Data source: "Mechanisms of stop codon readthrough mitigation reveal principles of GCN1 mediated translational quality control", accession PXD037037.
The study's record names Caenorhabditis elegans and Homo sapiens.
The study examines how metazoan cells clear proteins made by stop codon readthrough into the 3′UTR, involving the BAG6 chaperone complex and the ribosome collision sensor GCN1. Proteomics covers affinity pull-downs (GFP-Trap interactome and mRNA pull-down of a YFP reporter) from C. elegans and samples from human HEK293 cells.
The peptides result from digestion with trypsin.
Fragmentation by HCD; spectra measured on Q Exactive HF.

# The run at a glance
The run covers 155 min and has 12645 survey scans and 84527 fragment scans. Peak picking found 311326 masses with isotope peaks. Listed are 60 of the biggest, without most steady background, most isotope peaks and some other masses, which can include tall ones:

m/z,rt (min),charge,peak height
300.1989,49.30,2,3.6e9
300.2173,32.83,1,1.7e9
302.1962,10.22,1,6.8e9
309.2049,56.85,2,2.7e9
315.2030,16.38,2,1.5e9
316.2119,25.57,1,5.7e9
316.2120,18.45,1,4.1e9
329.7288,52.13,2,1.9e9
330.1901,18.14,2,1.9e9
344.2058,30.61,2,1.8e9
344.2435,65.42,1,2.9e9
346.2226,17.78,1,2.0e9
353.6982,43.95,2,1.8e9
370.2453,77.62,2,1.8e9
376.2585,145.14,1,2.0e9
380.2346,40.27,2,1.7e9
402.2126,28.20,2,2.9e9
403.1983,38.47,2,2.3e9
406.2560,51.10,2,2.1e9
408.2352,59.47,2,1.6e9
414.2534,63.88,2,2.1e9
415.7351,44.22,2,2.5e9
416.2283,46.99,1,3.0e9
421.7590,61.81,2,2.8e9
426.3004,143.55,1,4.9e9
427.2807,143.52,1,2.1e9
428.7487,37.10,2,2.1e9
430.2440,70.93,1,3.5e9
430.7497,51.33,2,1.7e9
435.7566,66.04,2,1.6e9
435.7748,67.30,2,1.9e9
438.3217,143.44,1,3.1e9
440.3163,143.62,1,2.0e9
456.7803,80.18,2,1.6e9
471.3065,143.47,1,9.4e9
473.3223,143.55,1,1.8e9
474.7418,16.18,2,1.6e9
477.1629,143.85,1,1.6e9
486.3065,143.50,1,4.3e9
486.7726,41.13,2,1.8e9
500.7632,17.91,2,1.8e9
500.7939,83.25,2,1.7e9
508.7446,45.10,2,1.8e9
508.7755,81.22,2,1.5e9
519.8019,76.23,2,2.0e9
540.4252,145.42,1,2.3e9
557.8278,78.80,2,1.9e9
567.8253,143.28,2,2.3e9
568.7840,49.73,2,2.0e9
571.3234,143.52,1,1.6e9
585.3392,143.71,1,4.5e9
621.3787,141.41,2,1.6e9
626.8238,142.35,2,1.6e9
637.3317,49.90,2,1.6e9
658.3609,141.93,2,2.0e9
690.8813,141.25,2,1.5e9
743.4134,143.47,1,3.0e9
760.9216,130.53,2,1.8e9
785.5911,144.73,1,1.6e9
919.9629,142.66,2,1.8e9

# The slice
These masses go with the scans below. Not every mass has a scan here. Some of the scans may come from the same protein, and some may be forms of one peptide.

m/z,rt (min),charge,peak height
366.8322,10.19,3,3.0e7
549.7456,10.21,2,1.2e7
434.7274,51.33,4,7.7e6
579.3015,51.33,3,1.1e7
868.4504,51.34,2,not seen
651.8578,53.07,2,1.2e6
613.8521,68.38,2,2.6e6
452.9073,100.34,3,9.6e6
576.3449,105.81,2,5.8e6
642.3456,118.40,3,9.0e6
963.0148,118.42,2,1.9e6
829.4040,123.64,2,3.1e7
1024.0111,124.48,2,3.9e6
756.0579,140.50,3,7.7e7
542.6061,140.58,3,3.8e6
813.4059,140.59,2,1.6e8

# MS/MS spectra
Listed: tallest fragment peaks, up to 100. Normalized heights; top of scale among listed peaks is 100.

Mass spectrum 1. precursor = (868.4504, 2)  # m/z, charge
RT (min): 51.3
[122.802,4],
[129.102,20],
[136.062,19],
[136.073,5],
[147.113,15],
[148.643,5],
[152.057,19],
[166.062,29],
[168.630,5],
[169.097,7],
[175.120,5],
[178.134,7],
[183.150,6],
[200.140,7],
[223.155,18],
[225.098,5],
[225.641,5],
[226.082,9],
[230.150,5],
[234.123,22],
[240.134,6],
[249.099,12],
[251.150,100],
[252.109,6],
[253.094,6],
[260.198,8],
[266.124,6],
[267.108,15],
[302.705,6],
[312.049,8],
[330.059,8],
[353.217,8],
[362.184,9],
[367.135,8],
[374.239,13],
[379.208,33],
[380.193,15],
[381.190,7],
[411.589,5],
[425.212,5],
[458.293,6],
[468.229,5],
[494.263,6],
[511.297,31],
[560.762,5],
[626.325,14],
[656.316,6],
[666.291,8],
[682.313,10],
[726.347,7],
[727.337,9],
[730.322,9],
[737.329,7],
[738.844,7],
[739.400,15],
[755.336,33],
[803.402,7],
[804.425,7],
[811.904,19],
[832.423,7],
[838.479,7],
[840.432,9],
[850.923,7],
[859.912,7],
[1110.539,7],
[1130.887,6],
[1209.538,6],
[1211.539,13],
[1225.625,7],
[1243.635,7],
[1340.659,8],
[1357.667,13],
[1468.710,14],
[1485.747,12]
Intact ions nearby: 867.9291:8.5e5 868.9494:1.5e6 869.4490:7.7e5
Proposed peptides: {"LHQNYNQVIDHNLK": "99%"}
From: Acetoacetyl-CoA synthetase (sur-5, Q21166)
Peak identities:
mz,ion
251.150,b2
379.208,b3
511.297,y4
129.102,y1-H2O
811.904,y13^2
223.155,a2
739.400,y6
147.113,y1
626.325,y5
1468.710,y12-NH3
374.239,y3
1357.667,y11
1485.747,y12
362.184,b3-NH3
1340.659,y11-NH3
260.198,y2
367.135,int. DHN
838.479,y7
803.402,y13-NH3^2
738.844,b12^2
1225.625,y10-H2O
1243.635,y10
252.109,int. HN
656.316,b5
494.263,y4-NH3
253.094,int. DH
266.124,int. HQ
136.073,immonium Y
225.098,int. DH-CO

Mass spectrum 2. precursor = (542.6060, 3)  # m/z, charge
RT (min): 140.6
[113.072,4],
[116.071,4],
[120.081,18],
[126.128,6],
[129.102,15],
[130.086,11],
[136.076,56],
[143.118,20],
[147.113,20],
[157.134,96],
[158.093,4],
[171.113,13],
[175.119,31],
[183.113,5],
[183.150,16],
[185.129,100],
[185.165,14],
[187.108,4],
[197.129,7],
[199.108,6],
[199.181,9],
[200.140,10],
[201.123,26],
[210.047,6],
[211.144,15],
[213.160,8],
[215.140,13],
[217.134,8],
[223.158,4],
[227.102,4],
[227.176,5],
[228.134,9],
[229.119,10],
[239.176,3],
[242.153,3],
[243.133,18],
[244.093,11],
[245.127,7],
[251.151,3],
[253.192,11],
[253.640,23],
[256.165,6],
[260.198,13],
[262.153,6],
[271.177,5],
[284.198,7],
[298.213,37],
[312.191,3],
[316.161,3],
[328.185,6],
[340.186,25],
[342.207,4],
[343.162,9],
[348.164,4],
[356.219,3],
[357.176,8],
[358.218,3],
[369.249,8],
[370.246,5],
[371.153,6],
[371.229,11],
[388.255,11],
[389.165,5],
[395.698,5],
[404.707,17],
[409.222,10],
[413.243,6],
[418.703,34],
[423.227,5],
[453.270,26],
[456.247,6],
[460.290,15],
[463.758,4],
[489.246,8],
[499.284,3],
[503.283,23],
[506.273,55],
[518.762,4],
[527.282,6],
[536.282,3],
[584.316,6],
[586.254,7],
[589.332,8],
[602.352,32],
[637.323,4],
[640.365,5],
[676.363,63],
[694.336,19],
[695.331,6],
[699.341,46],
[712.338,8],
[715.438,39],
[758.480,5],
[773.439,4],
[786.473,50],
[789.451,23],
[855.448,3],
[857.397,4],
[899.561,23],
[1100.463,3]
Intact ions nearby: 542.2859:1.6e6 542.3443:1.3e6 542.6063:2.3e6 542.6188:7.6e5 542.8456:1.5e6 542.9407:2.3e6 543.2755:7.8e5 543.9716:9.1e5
Proposed peptides: {"AVIELENYGMPFSR": "99%"}
From: Succinate dehydrogenase [ubiquinone] flavoprotein subunit, mitochondrial (sdha-1, Q09508)
Peak identities:
mz,ion
136.076,immonium Y
506.273,y4
175.119,y1
253.640,y4^2
143.118,a2
694.336,y6
120.081,immonium F
171.113,b2
409.222,y3
357.176,int. LEN
489.246,y4-NH3
245.127,y2-NH3
284.198,b3
413.243,b4
262.153,y2
158.093,y1-NH3
857.397,y7
637.323,y5
356.219,int. IEL
1100.463,y9

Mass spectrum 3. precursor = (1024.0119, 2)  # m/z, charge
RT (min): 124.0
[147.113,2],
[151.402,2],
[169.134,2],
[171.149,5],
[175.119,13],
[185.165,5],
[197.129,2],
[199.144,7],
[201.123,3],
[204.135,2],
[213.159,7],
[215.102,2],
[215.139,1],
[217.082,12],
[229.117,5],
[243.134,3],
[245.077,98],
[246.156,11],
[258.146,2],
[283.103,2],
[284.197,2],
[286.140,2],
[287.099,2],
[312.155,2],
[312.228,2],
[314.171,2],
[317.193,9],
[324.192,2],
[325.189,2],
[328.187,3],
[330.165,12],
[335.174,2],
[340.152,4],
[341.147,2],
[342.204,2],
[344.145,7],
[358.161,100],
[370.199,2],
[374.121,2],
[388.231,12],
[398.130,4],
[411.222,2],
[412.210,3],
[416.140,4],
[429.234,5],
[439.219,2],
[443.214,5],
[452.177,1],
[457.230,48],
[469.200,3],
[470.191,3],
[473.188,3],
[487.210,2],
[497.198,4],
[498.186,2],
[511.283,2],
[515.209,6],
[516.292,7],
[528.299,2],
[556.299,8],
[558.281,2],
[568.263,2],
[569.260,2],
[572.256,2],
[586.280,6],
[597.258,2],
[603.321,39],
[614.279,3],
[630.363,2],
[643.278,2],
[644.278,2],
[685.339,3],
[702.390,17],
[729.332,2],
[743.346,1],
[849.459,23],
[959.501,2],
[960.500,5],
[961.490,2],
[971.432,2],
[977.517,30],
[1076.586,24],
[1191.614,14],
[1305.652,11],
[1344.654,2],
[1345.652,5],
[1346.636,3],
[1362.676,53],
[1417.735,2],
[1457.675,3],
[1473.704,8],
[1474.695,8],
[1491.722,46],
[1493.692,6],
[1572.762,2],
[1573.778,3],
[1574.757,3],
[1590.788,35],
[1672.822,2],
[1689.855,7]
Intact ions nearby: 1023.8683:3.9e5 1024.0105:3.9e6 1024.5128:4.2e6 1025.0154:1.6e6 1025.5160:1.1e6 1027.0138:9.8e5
Proposed peptides: {"DEIVVEGNDVQFVSQAAAR": "99%"}
From: Large ribosomal subunit protein uL6 (rpl-9, Q95Y90)
Peak identities:
mz,ion
358.161,b3
245.077,b2
1362.676,y13
457.230,b4
1491.722,y14
603.321,y6
1590.788,y15
977.517,y9
1076.586,y10
849.459,y8
702.390,y7
1191.614,y11
175.119,y1
330.165,a3
217.082,a2
388.231,y4
1305.652,y12
246.156,y2
317.193,y3
1474.695,y14-NH3
1473.704,y14-H2O
556.299,b5
213.159,int. IV
516.292,y5
1689.855,y16
199.144,int. VV
171.149,int. VV-CO
229.117,int. VE
429.234,a4
960.500,y9-NH3
185.165,int. IV-CO
340.152,b3-H2O
416.140,int. EGND
201.123,int. VE-CO
685.339,b6
328.187,int. VVE
243.134,int. EI
342.204,int. EIV
439.219,b4-H2O
1672.822,y16-NH3
971.432,b9
312.228,int. IVV
959.501,y9-H2O
215.102,int. DV
528.299,a5
286.140,int. VEG
287.099,int. GND
324.192,int. EIV-H2O
215.139,int. EI-CO

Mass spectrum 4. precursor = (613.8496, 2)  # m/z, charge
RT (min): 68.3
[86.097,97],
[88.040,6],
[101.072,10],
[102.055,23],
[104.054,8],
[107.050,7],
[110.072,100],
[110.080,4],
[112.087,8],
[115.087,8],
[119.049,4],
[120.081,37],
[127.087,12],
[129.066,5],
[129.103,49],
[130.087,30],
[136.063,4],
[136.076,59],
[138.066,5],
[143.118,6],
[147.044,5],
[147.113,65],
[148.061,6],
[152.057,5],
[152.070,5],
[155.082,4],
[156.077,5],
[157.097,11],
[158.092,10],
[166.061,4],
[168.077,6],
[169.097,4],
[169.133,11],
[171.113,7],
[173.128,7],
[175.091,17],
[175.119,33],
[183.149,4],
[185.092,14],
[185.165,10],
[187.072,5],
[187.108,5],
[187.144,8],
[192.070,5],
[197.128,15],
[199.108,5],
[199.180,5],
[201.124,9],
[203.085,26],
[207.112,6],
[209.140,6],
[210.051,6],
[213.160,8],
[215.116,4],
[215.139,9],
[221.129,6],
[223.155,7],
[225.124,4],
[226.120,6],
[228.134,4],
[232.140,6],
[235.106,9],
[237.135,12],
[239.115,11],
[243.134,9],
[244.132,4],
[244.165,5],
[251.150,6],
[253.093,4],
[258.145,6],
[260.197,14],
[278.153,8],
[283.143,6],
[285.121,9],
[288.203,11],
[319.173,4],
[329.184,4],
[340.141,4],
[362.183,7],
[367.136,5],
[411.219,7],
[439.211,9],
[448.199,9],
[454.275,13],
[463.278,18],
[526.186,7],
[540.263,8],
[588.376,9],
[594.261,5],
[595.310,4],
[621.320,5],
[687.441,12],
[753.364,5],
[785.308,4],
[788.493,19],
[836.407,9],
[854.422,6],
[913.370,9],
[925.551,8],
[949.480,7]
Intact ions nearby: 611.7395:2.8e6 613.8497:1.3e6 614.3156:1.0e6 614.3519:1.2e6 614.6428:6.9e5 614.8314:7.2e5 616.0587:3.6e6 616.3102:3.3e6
Proposed peptides: {"AMVHTVGGTLLK": "99%"}
From: Acetoacetyl-CoA synthetase (sur-5, Q21166)
Peak identities:
mz,ion
110.072,immonium H
86.097,immonium L/I
147.113,y1
129.103,y1-H2O
130.087,y1-NH3
203.085,b2
788.493,y8
463.278,y9^2
175.091,a2
197.128,int. TL-H2O
260.197,y2
454.275,y9-H2O^2
237.135,int. VH
687.441,y7
239.115,int. HT
157.097,int. VG
588.376,y6
201.124,int. TV
836.407,b9-H2O
215.139,int. TL
439.211,b4
104.054,immonium M
187.144,int. TL-CO
540.263,b5
925.551,y9
173.128,int. TV-CO
949.480,b10-H2O
411.219,a4
209.140,int. VH-CO
258.145,int. TVG
854.422,b9
621.320,b6-H2O
753.364,b8
329.184,int. GGTL

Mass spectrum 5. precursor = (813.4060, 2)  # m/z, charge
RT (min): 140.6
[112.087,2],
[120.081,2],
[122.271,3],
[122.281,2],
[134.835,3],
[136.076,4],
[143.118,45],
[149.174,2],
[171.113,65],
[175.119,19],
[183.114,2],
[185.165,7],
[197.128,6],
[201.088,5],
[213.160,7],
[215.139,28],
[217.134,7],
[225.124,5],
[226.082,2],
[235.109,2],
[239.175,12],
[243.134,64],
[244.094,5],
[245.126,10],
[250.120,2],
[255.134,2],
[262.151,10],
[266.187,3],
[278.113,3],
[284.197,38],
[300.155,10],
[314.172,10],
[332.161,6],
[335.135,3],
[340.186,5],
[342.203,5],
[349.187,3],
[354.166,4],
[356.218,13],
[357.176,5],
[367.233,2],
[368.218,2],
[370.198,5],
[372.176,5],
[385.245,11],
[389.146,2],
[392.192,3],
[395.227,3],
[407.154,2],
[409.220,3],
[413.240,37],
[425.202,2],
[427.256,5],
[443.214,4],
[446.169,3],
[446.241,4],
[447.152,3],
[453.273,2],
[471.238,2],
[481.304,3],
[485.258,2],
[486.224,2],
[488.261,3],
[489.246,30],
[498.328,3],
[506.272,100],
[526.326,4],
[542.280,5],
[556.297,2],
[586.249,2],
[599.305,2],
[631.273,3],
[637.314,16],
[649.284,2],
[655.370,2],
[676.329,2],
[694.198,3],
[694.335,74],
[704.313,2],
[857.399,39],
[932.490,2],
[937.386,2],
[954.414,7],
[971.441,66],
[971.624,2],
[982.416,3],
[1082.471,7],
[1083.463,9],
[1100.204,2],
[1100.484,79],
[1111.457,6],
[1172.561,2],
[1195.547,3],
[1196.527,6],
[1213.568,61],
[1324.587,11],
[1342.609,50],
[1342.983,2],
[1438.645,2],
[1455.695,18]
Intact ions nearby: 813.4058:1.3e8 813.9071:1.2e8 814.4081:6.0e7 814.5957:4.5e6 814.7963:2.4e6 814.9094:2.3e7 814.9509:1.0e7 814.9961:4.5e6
The same neutral mass as scan 2, in a different charge state and at about the same time. Shared peaks include scan 2's y1, y2, y3, y4, y5, y6, y7 and y9.
Proposed peptides: {"AVIELENYGMPFSR": "99%"}
From: Succinate dehydrogenase [ubiquinone] flavoprotein subunit, mitochondrial (sdha-1, Q09508)
Peak identities:
mz,ion
506.272,y4
1100.484,y9
694.335,y6
971.441,y8
171.113,b2
243.134,int. IE
1213.568,y10
1342.609,y11
143.118,a2
857.399,y7
284.197,b3
413.240,b4
489.246,y4-NH3
215.139,int. IE-CO
175.119,y1
1455.695,y12
637.314,y5
356.218,int. IEL
385.245,a4
245.126,y2-NH3
262.151,y2
1083.463,y9-NH3
954.414,y8-NH3
185.165,int. VI-CO
1082.471,y9-H2O
213.160,int. VI
332.161,int. PFS
225.124,int. IE-H2O
244.094,int. EN
342.203,int. VIE
372.176,int. ELE
357.176,int. LEN
526.326,b5
354.166,int. ELE-H2O
136.076,immonium Y
409.220,y3
278.113,int. NY
488.261,y4-H2O
335.135,int. NYG
498.328,a5
266.187,b3-H2O
395.227,b4-H2O
392.192,y3-NH3
1195.547,y10-H2O
112.087,immonium R-NH3
250.120,int. NY-CO
676.329,y6-H2O
389.146,int. ENY-H2O
485.258,int. IELE
226.082,int. EN-H2O
655.370,b6
235.109,int. FS
407.154,int. ENY
486.224,y8^2
120.081,immonium F

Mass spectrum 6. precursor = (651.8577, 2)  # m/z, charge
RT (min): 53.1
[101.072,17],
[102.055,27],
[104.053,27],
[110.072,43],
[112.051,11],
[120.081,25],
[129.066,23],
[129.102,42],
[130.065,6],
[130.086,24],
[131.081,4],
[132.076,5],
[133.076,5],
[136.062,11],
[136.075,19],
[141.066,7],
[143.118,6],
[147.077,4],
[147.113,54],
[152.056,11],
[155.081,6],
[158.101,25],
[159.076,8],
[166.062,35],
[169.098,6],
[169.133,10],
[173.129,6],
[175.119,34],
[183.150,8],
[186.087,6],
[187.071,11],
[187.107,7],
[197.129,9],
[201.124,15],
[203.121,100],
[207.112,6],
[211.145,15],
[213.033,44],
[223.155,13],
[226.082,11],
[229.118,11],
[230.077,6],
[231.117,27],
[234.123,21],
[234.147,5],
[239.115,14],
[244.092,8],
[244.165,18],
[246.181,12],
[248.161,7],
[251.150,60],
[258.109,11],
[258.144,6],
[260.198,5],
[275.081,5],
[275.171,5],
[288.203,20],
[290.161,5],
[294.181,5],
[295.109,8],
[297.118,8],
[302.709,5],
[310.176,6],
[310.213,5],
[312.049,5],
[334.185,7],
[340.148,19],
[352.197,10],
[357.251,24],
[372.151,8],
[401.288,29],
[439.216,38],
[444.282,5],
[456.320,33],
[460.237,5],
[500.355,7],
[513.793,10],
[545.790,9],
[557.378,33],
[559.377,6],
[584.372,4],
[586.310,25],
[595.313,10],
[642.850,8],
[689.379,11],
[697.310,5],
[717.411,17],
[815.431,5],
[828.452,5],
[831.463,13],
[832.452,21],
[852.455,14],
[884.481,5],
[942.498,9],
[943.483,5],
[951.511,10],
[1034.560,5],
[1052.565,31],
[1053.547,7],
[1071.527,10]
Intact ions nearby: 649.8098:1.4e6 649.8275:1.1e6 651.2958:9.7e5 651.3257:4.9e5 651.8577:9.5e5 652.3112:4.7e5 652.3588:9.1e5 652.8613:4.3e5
Proposed peptides: {"IHTVYSTGSPLK": "99%"}
From: Acetoacetyl-CoA synthetase (sur-5, Q21166)
Peak identities:
mz,ion
251.150,b2
147.113,y1
110.072,immonium H
129.102,y1-H2O
1052.565,y10
586.310,y11-H2O^2
357.251,y3
130.086,y1-NH3
136.075,immonium Y
852.455,y8
223.155,a2
689.379,y7
951.511,y9
352.197,b3
595.313,y11^2
642.850,precursor-H2O^2
334.185,b3-H2O
444.282,y4
1034.560,y10-H2O
260.198,y2

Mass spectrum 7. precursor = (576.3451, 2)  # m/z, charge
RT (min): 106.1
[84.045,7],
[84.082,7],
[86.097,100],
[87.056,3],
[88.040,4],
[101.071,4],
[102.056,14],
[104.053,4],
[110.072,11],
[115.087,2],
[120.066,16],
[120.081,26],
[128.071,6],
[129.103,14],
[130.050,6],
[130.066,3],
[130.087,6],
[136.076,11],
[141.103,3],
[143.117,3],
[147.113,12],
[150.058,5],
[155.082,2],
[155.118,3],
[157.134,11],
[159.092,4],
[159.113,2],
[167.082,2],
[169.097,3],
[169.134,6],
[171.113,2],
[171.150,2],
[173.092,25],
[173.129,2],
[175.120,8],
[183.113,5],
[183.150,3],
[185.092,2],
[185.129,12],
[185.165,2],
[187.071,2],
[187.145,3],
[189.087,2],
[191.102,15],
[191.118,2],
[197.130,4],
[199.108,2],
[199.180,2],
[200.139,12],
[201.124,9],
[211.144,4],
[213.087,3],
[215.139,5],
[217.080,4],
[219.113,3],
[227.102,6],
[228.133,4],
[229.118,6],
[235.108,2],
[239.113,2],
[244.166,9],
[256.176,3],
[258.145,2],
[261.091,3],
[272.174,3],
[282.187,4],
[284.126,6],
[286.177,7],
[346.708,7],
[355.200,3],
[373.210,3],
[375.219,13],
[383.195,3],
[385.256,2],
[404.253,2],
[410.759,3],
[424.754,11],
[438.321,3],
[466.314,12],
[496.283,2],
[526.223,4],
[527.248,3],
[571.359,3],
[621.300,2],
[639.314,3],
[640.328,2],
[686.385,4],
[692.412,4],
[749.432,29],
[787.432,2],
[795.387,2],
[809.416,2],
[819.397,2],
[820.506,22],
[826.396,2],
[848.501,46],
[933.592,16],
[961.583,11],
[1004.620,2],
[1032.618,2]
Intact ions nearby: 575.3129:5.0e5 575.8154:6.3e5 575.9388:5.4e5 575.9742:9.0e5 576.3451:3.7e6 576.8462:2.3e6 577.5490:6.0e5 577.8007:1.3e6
Proposed peptides: {"RVPLPEGVIAT": "99%"}
From: Large ribosomal subunit protein uL6 (rpl-9, Q95Y90)
Peak identities:
mz,ion
86.097,immonium L/I
848.501,b8
749.432,b7
173.092,y2-H2O
820.506,a8
120.066,y1
933.592,a9
191.102,y2
102.056,y1-H2O
375.219,b7^2
466.314,b4
185.129,int. IA
961.583,b9
157.134,int. IA-CO
424.754,b8^2
346.708,b6^2
286.177,y3-H2O
84.045,immonium E-H2O
284.126,int. PEG
227.102,int. PE
169.134,int. VP-CO
692.412,b6
282.187,b5^2
197.130,int. VP
211.144,int. PL
438.321,a4
183.150,int. PL-CO
383.195,int. PEGV
256.176,b2
187.071,int. EG
199.108,int. PE-CO
1004.620,a10
1032.618,b10

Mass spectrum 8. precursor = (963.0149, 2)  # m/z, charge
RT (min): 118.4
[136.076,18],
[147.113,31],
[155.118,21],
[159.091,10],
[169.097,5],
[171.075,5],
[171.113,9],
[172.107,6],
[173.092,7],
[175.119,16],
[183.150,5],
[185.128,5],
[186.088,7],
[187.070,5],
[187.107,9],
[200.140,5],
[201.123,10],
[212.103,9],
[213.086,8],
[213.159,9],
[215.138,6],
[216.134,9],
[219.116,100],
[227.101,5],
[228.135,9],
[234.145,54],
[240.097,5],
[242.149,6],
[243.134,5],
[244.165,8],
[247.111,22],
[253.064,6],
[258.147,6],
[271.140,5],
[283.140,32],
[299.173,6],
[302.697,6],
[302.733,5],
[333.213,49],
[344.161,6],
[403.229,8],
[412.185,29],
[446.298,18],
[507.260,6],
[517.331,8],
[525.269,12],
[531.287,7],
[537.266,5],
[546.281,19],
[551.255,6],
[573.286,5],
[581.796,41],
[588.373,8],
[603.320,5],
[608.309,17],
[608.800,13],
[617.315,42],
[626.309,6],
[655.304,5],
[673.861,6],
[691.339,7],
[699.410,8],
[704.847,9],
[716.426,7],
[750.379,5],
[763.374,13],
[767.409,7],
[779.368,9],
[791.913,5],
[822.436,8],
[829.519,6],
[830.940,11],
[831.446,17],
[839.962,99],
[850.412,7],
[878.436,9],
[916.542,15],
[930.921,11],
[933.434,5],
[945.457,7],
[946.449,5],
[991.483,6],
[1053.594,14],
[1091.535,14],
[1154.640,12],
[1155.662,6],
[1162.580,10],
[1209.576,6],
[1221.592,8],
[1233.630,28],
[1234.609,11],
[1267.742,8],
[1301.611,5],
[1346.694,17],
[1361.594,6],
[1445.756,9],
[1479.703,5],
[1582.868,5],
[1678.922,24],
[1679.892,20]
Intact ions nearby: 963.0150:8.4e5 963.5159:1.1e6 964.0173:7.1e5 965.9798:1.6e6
Proposed peptides: {"M[Oxidation]VPGQELTHSIQAAIVSK": "99%"}
From: Acetoacetyl-CoA synthetase (sur-5, Q21166)
Peak identities:
mz,ion
219.116,a2
839.962,y16^2
234.145,y2
333.213,y3
283.140,int. PGQ
147.113,y1
412.185,int. PGQE
1678.922,y16
247.111,b2
446.298,y4
831.446,y16-NH3^2
916.542,y9
1053.594,y10
525.269,int. PGQEL
1154.640,y11
830.940,y16-H2O^2
201.123,int. SI
213.159,int. IV
216.134,y2-H2O
187.107,int. VS
704.847,b13^2
1267.742,y12
588.373,y6
517.331,y5
699.410,y7-NH3
186.088,int. GQ
716.426,y7
242.149,int. IQ
991.483,b9-H2O
344.161,b3
215.138,int. LT
1209.576,b11
829.519,y8
185.128,int. AI
1479.703,b14
169.097,int. VS-H2O
243.134,int. EL
271.140,int. QAA

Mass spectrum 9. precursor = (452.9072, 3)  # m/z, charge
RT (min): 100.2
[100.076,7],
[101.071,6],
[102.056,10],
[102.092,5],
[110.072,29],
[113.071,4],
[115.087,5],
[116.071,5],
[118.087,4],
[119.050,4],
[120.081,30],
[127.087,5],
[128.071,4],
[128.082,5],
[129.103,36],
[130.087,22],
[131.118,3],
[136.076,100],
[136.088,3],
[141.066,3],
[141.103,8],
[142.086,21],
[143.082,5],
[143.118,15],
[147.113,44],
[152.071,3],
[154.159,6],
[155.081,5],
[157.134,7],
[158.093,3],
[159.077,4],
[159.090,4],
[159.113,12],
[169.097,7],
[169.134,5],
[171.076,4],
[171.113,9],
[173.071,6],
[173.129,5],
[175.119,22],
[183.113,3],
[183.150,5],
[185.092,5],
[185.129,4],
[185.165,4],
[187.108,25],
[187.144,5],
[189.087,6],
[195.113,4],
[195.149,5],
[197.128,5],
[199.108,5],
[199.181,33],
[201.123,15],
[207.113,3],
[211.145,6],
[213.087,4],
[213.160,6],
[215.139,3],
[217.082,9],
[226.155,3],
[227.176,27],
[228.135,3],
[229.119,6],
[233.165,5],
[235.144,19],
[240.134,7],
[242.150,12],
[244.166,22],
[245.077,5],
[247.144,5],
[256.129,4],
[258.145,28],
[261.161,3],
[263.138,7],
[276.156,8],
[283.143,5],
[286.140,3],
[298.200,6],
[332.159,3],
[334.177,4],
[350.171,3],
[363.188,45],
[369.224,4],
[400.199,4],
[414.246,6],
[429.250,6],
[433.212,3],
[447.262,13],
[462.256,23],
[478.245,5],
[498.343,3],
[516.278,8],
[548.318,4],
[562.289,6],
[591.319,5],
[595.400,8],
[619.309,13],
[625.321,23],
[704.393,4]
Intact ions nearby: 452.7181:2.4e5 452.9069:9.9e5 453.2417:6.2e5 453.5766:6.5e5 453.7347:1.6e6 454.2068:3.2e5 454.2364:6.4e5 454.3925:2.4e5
Proposed peptides: {"K[Carboxymethyl]FLDGIYVSEK": "75%"}
From: Large ribosomal subunit protein uL6 (rpl-9, Q95Y90) (or a close relative), if the peptide is right
Peak identities:
mz,ion
136.076,immonium Y
363.188,y3
147.113,y1
129.103,y1-H2O
120.081,immonium F
258.145,y2-H2O
625.321,y5
462.256,y4
130.087,y1-NH3
447.262,b3
619.309,b5
159.113,a1
102.056,immonium E
276.156,y2
562.289,b4
429.250,b3-H2O
334.177,b2
159.077,b2-NH3^2
350.171,int. YVS
286.140,int. LDG
332.159,int. YVS-H2O

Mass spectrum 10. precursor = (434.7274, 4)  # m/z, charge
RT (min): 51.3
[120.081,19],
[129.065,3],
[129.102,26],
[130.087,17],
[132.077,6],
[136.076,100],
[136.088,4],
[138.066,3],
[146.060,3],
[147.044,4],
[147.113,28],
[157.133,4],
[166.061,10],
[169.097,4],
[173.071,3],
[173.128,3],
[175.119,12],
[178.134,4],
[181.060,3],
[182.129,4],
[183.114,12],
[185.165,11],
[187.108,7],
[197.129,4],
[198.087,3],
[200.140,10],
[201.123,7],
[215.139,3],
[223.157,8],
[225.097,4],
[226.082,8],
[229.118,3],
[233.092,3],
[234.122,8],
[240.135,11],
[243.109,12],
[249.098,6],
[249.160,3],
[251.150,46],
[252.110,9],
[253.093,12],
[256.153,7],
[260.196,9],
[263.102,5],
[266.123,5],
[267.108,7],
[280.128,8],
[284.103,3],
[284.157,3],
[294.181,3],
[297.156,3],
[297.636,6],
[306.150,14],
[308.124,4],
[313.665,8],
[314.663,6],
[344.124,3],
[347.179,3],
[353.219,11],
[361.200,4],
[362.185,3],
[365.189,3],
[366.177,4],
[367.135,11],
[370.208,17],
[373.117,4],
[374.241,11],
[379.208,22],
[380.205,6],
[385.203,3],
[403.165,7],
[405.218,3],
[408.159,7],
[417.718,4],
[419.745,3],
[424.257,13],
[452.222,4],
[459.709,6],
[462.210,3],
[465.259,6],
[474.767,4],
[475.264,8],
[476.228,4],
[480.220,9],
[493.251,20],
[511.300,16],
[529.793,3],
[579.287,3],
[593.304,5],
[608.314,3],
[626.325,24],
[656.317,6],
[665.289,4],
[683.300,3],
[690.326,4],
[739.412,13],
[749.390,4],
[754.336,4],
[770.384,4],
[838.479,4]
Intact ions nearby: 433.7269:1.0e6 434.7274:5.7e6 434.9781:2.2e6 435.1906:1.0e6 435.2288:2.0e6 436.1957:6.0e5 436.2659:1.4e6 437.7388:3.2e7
Same neutral mass as scan 1, at another charge and at about the same time. Recurring here: scan 1's b5, y1, y2, y3, y4, y5, y6 and y7.
Proposed peptides: {"LHQNYNQVIDHNLK": "99%"}
From: Acetoacetyl-CoA synthetase (sur-5, Q21166)
Peak identities:
mz,ion
136.076,immonium Y
251.150,b2
147.113,y1
129.102,y1-H2O
626.325,y5
379.208,b3
493.251,b4
130.087,y1-NH3
370.208,y6^2
511.300,y4
739.412,y6
243.109,int. QN
253.093,int. DH
374.241,y3
367.135,int. DHN
252.110,int. HN
480.220,int. IDHN
260.196,y2
313.665,y5^2
223.157,a2
475.264,y8-NH3^2
256.153,y4^2
201.123,int. ID-CO
656.317,b5
465.259,a4
266.123,int. HQ
225.097,int. DH-CO
476.228,b4-NH3
366.177,int. IDH
361.200,b3-H2O
838.479,y7
474.767,y8-H2O^2
229.118,int. ID
362.185,b3-NH3
608.314,y5-H2O
419.745,y7^2

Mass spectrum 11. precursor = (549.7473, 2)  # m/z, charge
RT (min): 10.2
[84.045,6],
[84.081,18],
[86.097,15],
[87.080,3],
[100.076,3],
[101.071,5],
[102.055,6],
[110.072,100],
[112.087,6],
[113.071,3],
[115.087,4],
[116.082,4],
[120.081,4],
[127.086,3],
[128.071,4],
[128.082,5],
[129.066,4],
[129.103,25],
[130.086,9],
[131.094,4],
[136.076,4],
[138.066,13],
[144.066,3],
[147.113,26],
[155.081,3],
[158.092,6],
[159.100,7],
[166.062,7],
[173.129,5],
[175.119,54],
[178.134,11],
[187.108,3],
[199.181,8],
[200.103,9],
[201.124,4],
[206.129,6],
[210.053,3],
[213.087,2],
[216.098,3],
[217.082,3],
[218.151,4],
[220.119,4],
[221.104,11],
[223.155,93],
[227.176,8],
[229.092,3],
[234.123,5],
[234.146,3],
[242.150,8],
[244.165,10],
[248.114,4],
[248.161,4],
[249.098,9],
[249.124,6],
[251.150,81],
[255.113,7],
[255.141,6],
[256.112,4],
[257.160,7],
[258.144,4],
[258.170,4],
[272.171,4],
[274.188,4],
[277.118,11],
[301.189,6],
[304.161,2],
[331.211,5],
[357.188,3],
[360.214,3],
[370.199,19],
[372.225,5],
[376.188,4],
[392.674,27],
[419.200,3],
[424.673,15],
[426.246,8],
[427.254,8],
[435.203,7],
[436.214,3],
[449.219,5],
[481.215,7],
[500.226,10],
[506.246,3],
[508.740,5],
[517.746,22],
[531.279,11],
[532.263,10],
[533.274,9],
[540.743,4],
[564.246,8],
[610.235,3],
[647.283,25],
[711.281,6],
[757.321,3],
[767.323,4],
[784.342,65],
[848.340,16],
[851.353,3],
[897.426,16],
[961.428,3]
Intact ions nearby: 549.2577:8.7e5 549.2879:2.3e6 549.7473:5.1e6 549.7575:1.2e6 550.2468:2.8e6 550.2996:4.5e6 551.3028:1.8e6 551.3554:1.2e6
Proposed peptides: {"HLHM[Oxidation]EMER": "99%"}
From: Large ribosomal subunit protein uL6 (rpl-9, Q95Y90)
Peak identities:
mz,ion
110.072,immonium H
223.155,a2
251.150,b2
784.342,y6-CH4SO
175.119,y1
392.674,y6-CH4SO^2
647.283,y5-CH4SO
517.746,precursor-CH4SO^2
370.199,b3-H2O
848.340,y6
897.426,y7-CH4SO
86.097,immonium L/I
424.673,y6^2
564.246,y4
435.203,y3
481.215,y7^2
158.092,y1-NH3
112.087,immonium R-NH3
102.055,immonium E
84.045,immonium E-H2O
711.281,y5
449.219,y7-CH4SO^2
540.743,precursor-H2O^2
961.428,y7
360.214,a3
304.161,y2

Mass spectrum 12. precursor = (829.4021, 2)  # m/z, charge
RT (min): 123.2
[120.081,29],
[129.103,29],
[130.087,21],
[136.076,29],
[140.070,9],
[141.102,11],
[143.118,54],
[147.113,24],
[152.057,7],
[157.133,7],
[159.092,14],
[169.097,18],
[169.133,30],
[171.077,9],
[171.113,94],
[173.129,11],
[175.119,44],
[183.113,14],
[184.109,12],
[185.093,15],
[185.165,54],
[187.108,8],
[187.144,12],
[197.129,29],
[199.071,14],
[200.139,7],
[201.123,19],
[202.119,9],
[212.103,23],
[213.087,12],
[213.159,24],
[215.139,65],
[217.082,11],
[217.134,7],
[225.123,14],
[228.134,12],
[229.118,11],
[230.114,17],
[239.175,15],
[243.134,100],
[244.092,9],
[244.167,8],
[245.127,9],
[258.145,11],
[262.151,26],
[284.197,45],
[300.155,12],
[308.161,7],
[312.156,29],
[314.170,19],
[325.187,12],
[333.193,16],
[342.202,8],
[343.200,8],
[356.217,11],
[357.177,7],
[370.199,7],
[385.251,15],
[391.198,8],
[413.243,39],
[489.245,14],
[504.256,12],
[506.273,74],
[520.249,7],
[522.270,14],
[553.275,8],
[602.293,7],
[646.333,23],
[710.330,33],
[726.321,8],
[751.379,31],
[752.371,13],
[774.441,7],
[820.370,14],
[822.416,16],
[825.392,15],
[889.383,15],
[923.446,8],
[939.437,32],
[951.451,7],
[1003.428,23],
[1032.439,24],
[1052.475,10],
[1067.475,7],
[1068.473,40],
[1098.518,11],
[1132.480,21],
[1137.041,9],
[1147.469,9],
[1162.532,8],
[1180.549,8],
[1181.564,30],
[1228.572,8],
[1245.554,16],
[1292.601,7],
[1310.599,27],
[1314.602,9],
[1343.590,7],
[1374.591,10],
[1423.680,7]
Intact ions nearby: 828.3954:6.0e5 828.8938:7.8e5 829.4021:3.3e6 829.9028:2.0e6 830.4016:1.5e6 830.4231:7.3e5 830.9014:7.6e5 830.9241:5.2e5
Compared with scan 5, this peptide measures about 31.99 Da heavier. Recurring here: scan 5's b2, b3, b4, y1, y2 and y4. Moved by the same mass: that scan's y6 to 726.321, y7 to 889.383, y8 to 1003.428, y9 to 1132.480, y10 to 1245.554.
Proposed peptides: {"AVIELENYGM[Dioxidation]PFSR": "90%"}
From: Succinate dehydrogenase [ubiquinone] flavoprotein subunit, mitochondrial (sdha-1, Q09508)
Peak identities:
mz,ion
171.113,b2
506.273,y4
143.118,a2
284.197,b3
175.119,y1
413.243,b4
136.076,immonium Y
120.081,immonium F
262.151,y2
1003.428,y8
1132.480,y9
1245.554,y10
889.383,y7
489.245,y4-NH3
356.217,int. IEL
1374.591,y11
245.127,y2-NH3
342.202,int. VIE
726.321,y6
357.177,int. LEN

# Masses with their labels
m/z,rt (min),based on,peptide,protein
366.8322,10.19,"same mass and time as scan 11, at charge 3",HLHM[Oxidation]EMER,rpl-9
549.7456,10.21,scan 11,HLHM[Oxidation]EMER,rpl-9
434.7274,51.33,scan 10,LHQNYNQVIDHNLK,sur-5
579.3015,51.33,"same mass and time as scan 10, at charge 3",LHQNYNQVIDHNLK,sur-5
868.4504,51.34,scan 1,LHQNYNQVIDHNLK,sur-5
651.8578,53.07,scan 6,IHTVYSTGSPLK,sur-5
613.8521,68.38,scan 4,AMVHTVGGTLLK,sur-5
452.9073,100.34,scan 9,K[Carboxymethyl]FLDGIYVSEK (uncertain),"rpl-9 (or a close relative), if the peptide is right"
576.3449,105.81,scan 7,RVPLPEGVIAT,rpl-9
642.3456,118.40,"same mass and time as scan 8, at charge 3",M[Oxidation]VPGQELTHSIQAAIVSK,sur-5
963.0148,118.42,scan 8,M[Oxidation]VPGQELTHSIQAAIVSK,sur-5
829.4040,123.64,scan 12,AVIELENYGM[Dioxidation]PFSR,sdha-1
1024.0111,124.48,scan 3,DEIVVEGNDVQFVSQAAAR,rpl-9
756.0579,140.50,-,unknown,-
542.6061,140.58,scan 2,AVIELENYGMPFSR,sdha-1
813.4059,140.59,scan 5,AVIELENYGMPFSR,sdha-1

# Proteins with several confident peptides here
- Scans 1, 4, 6, 8 and 10: 4 peptides of Acetoacetyl-CoA synthetase (sur-5, Q21166). These scans cover residues 102-115, 328-339, 433-444 and 621-638 of its 700 residues.
- Scans 3, 7 and 11: 3 peptides of Large ribosomal subunit protein uL6 (rpl-9, Q95Y90). These scans cover residues 40-47, 123-133 and 140-158 of its 189 residues. Scan 9 may belong here too.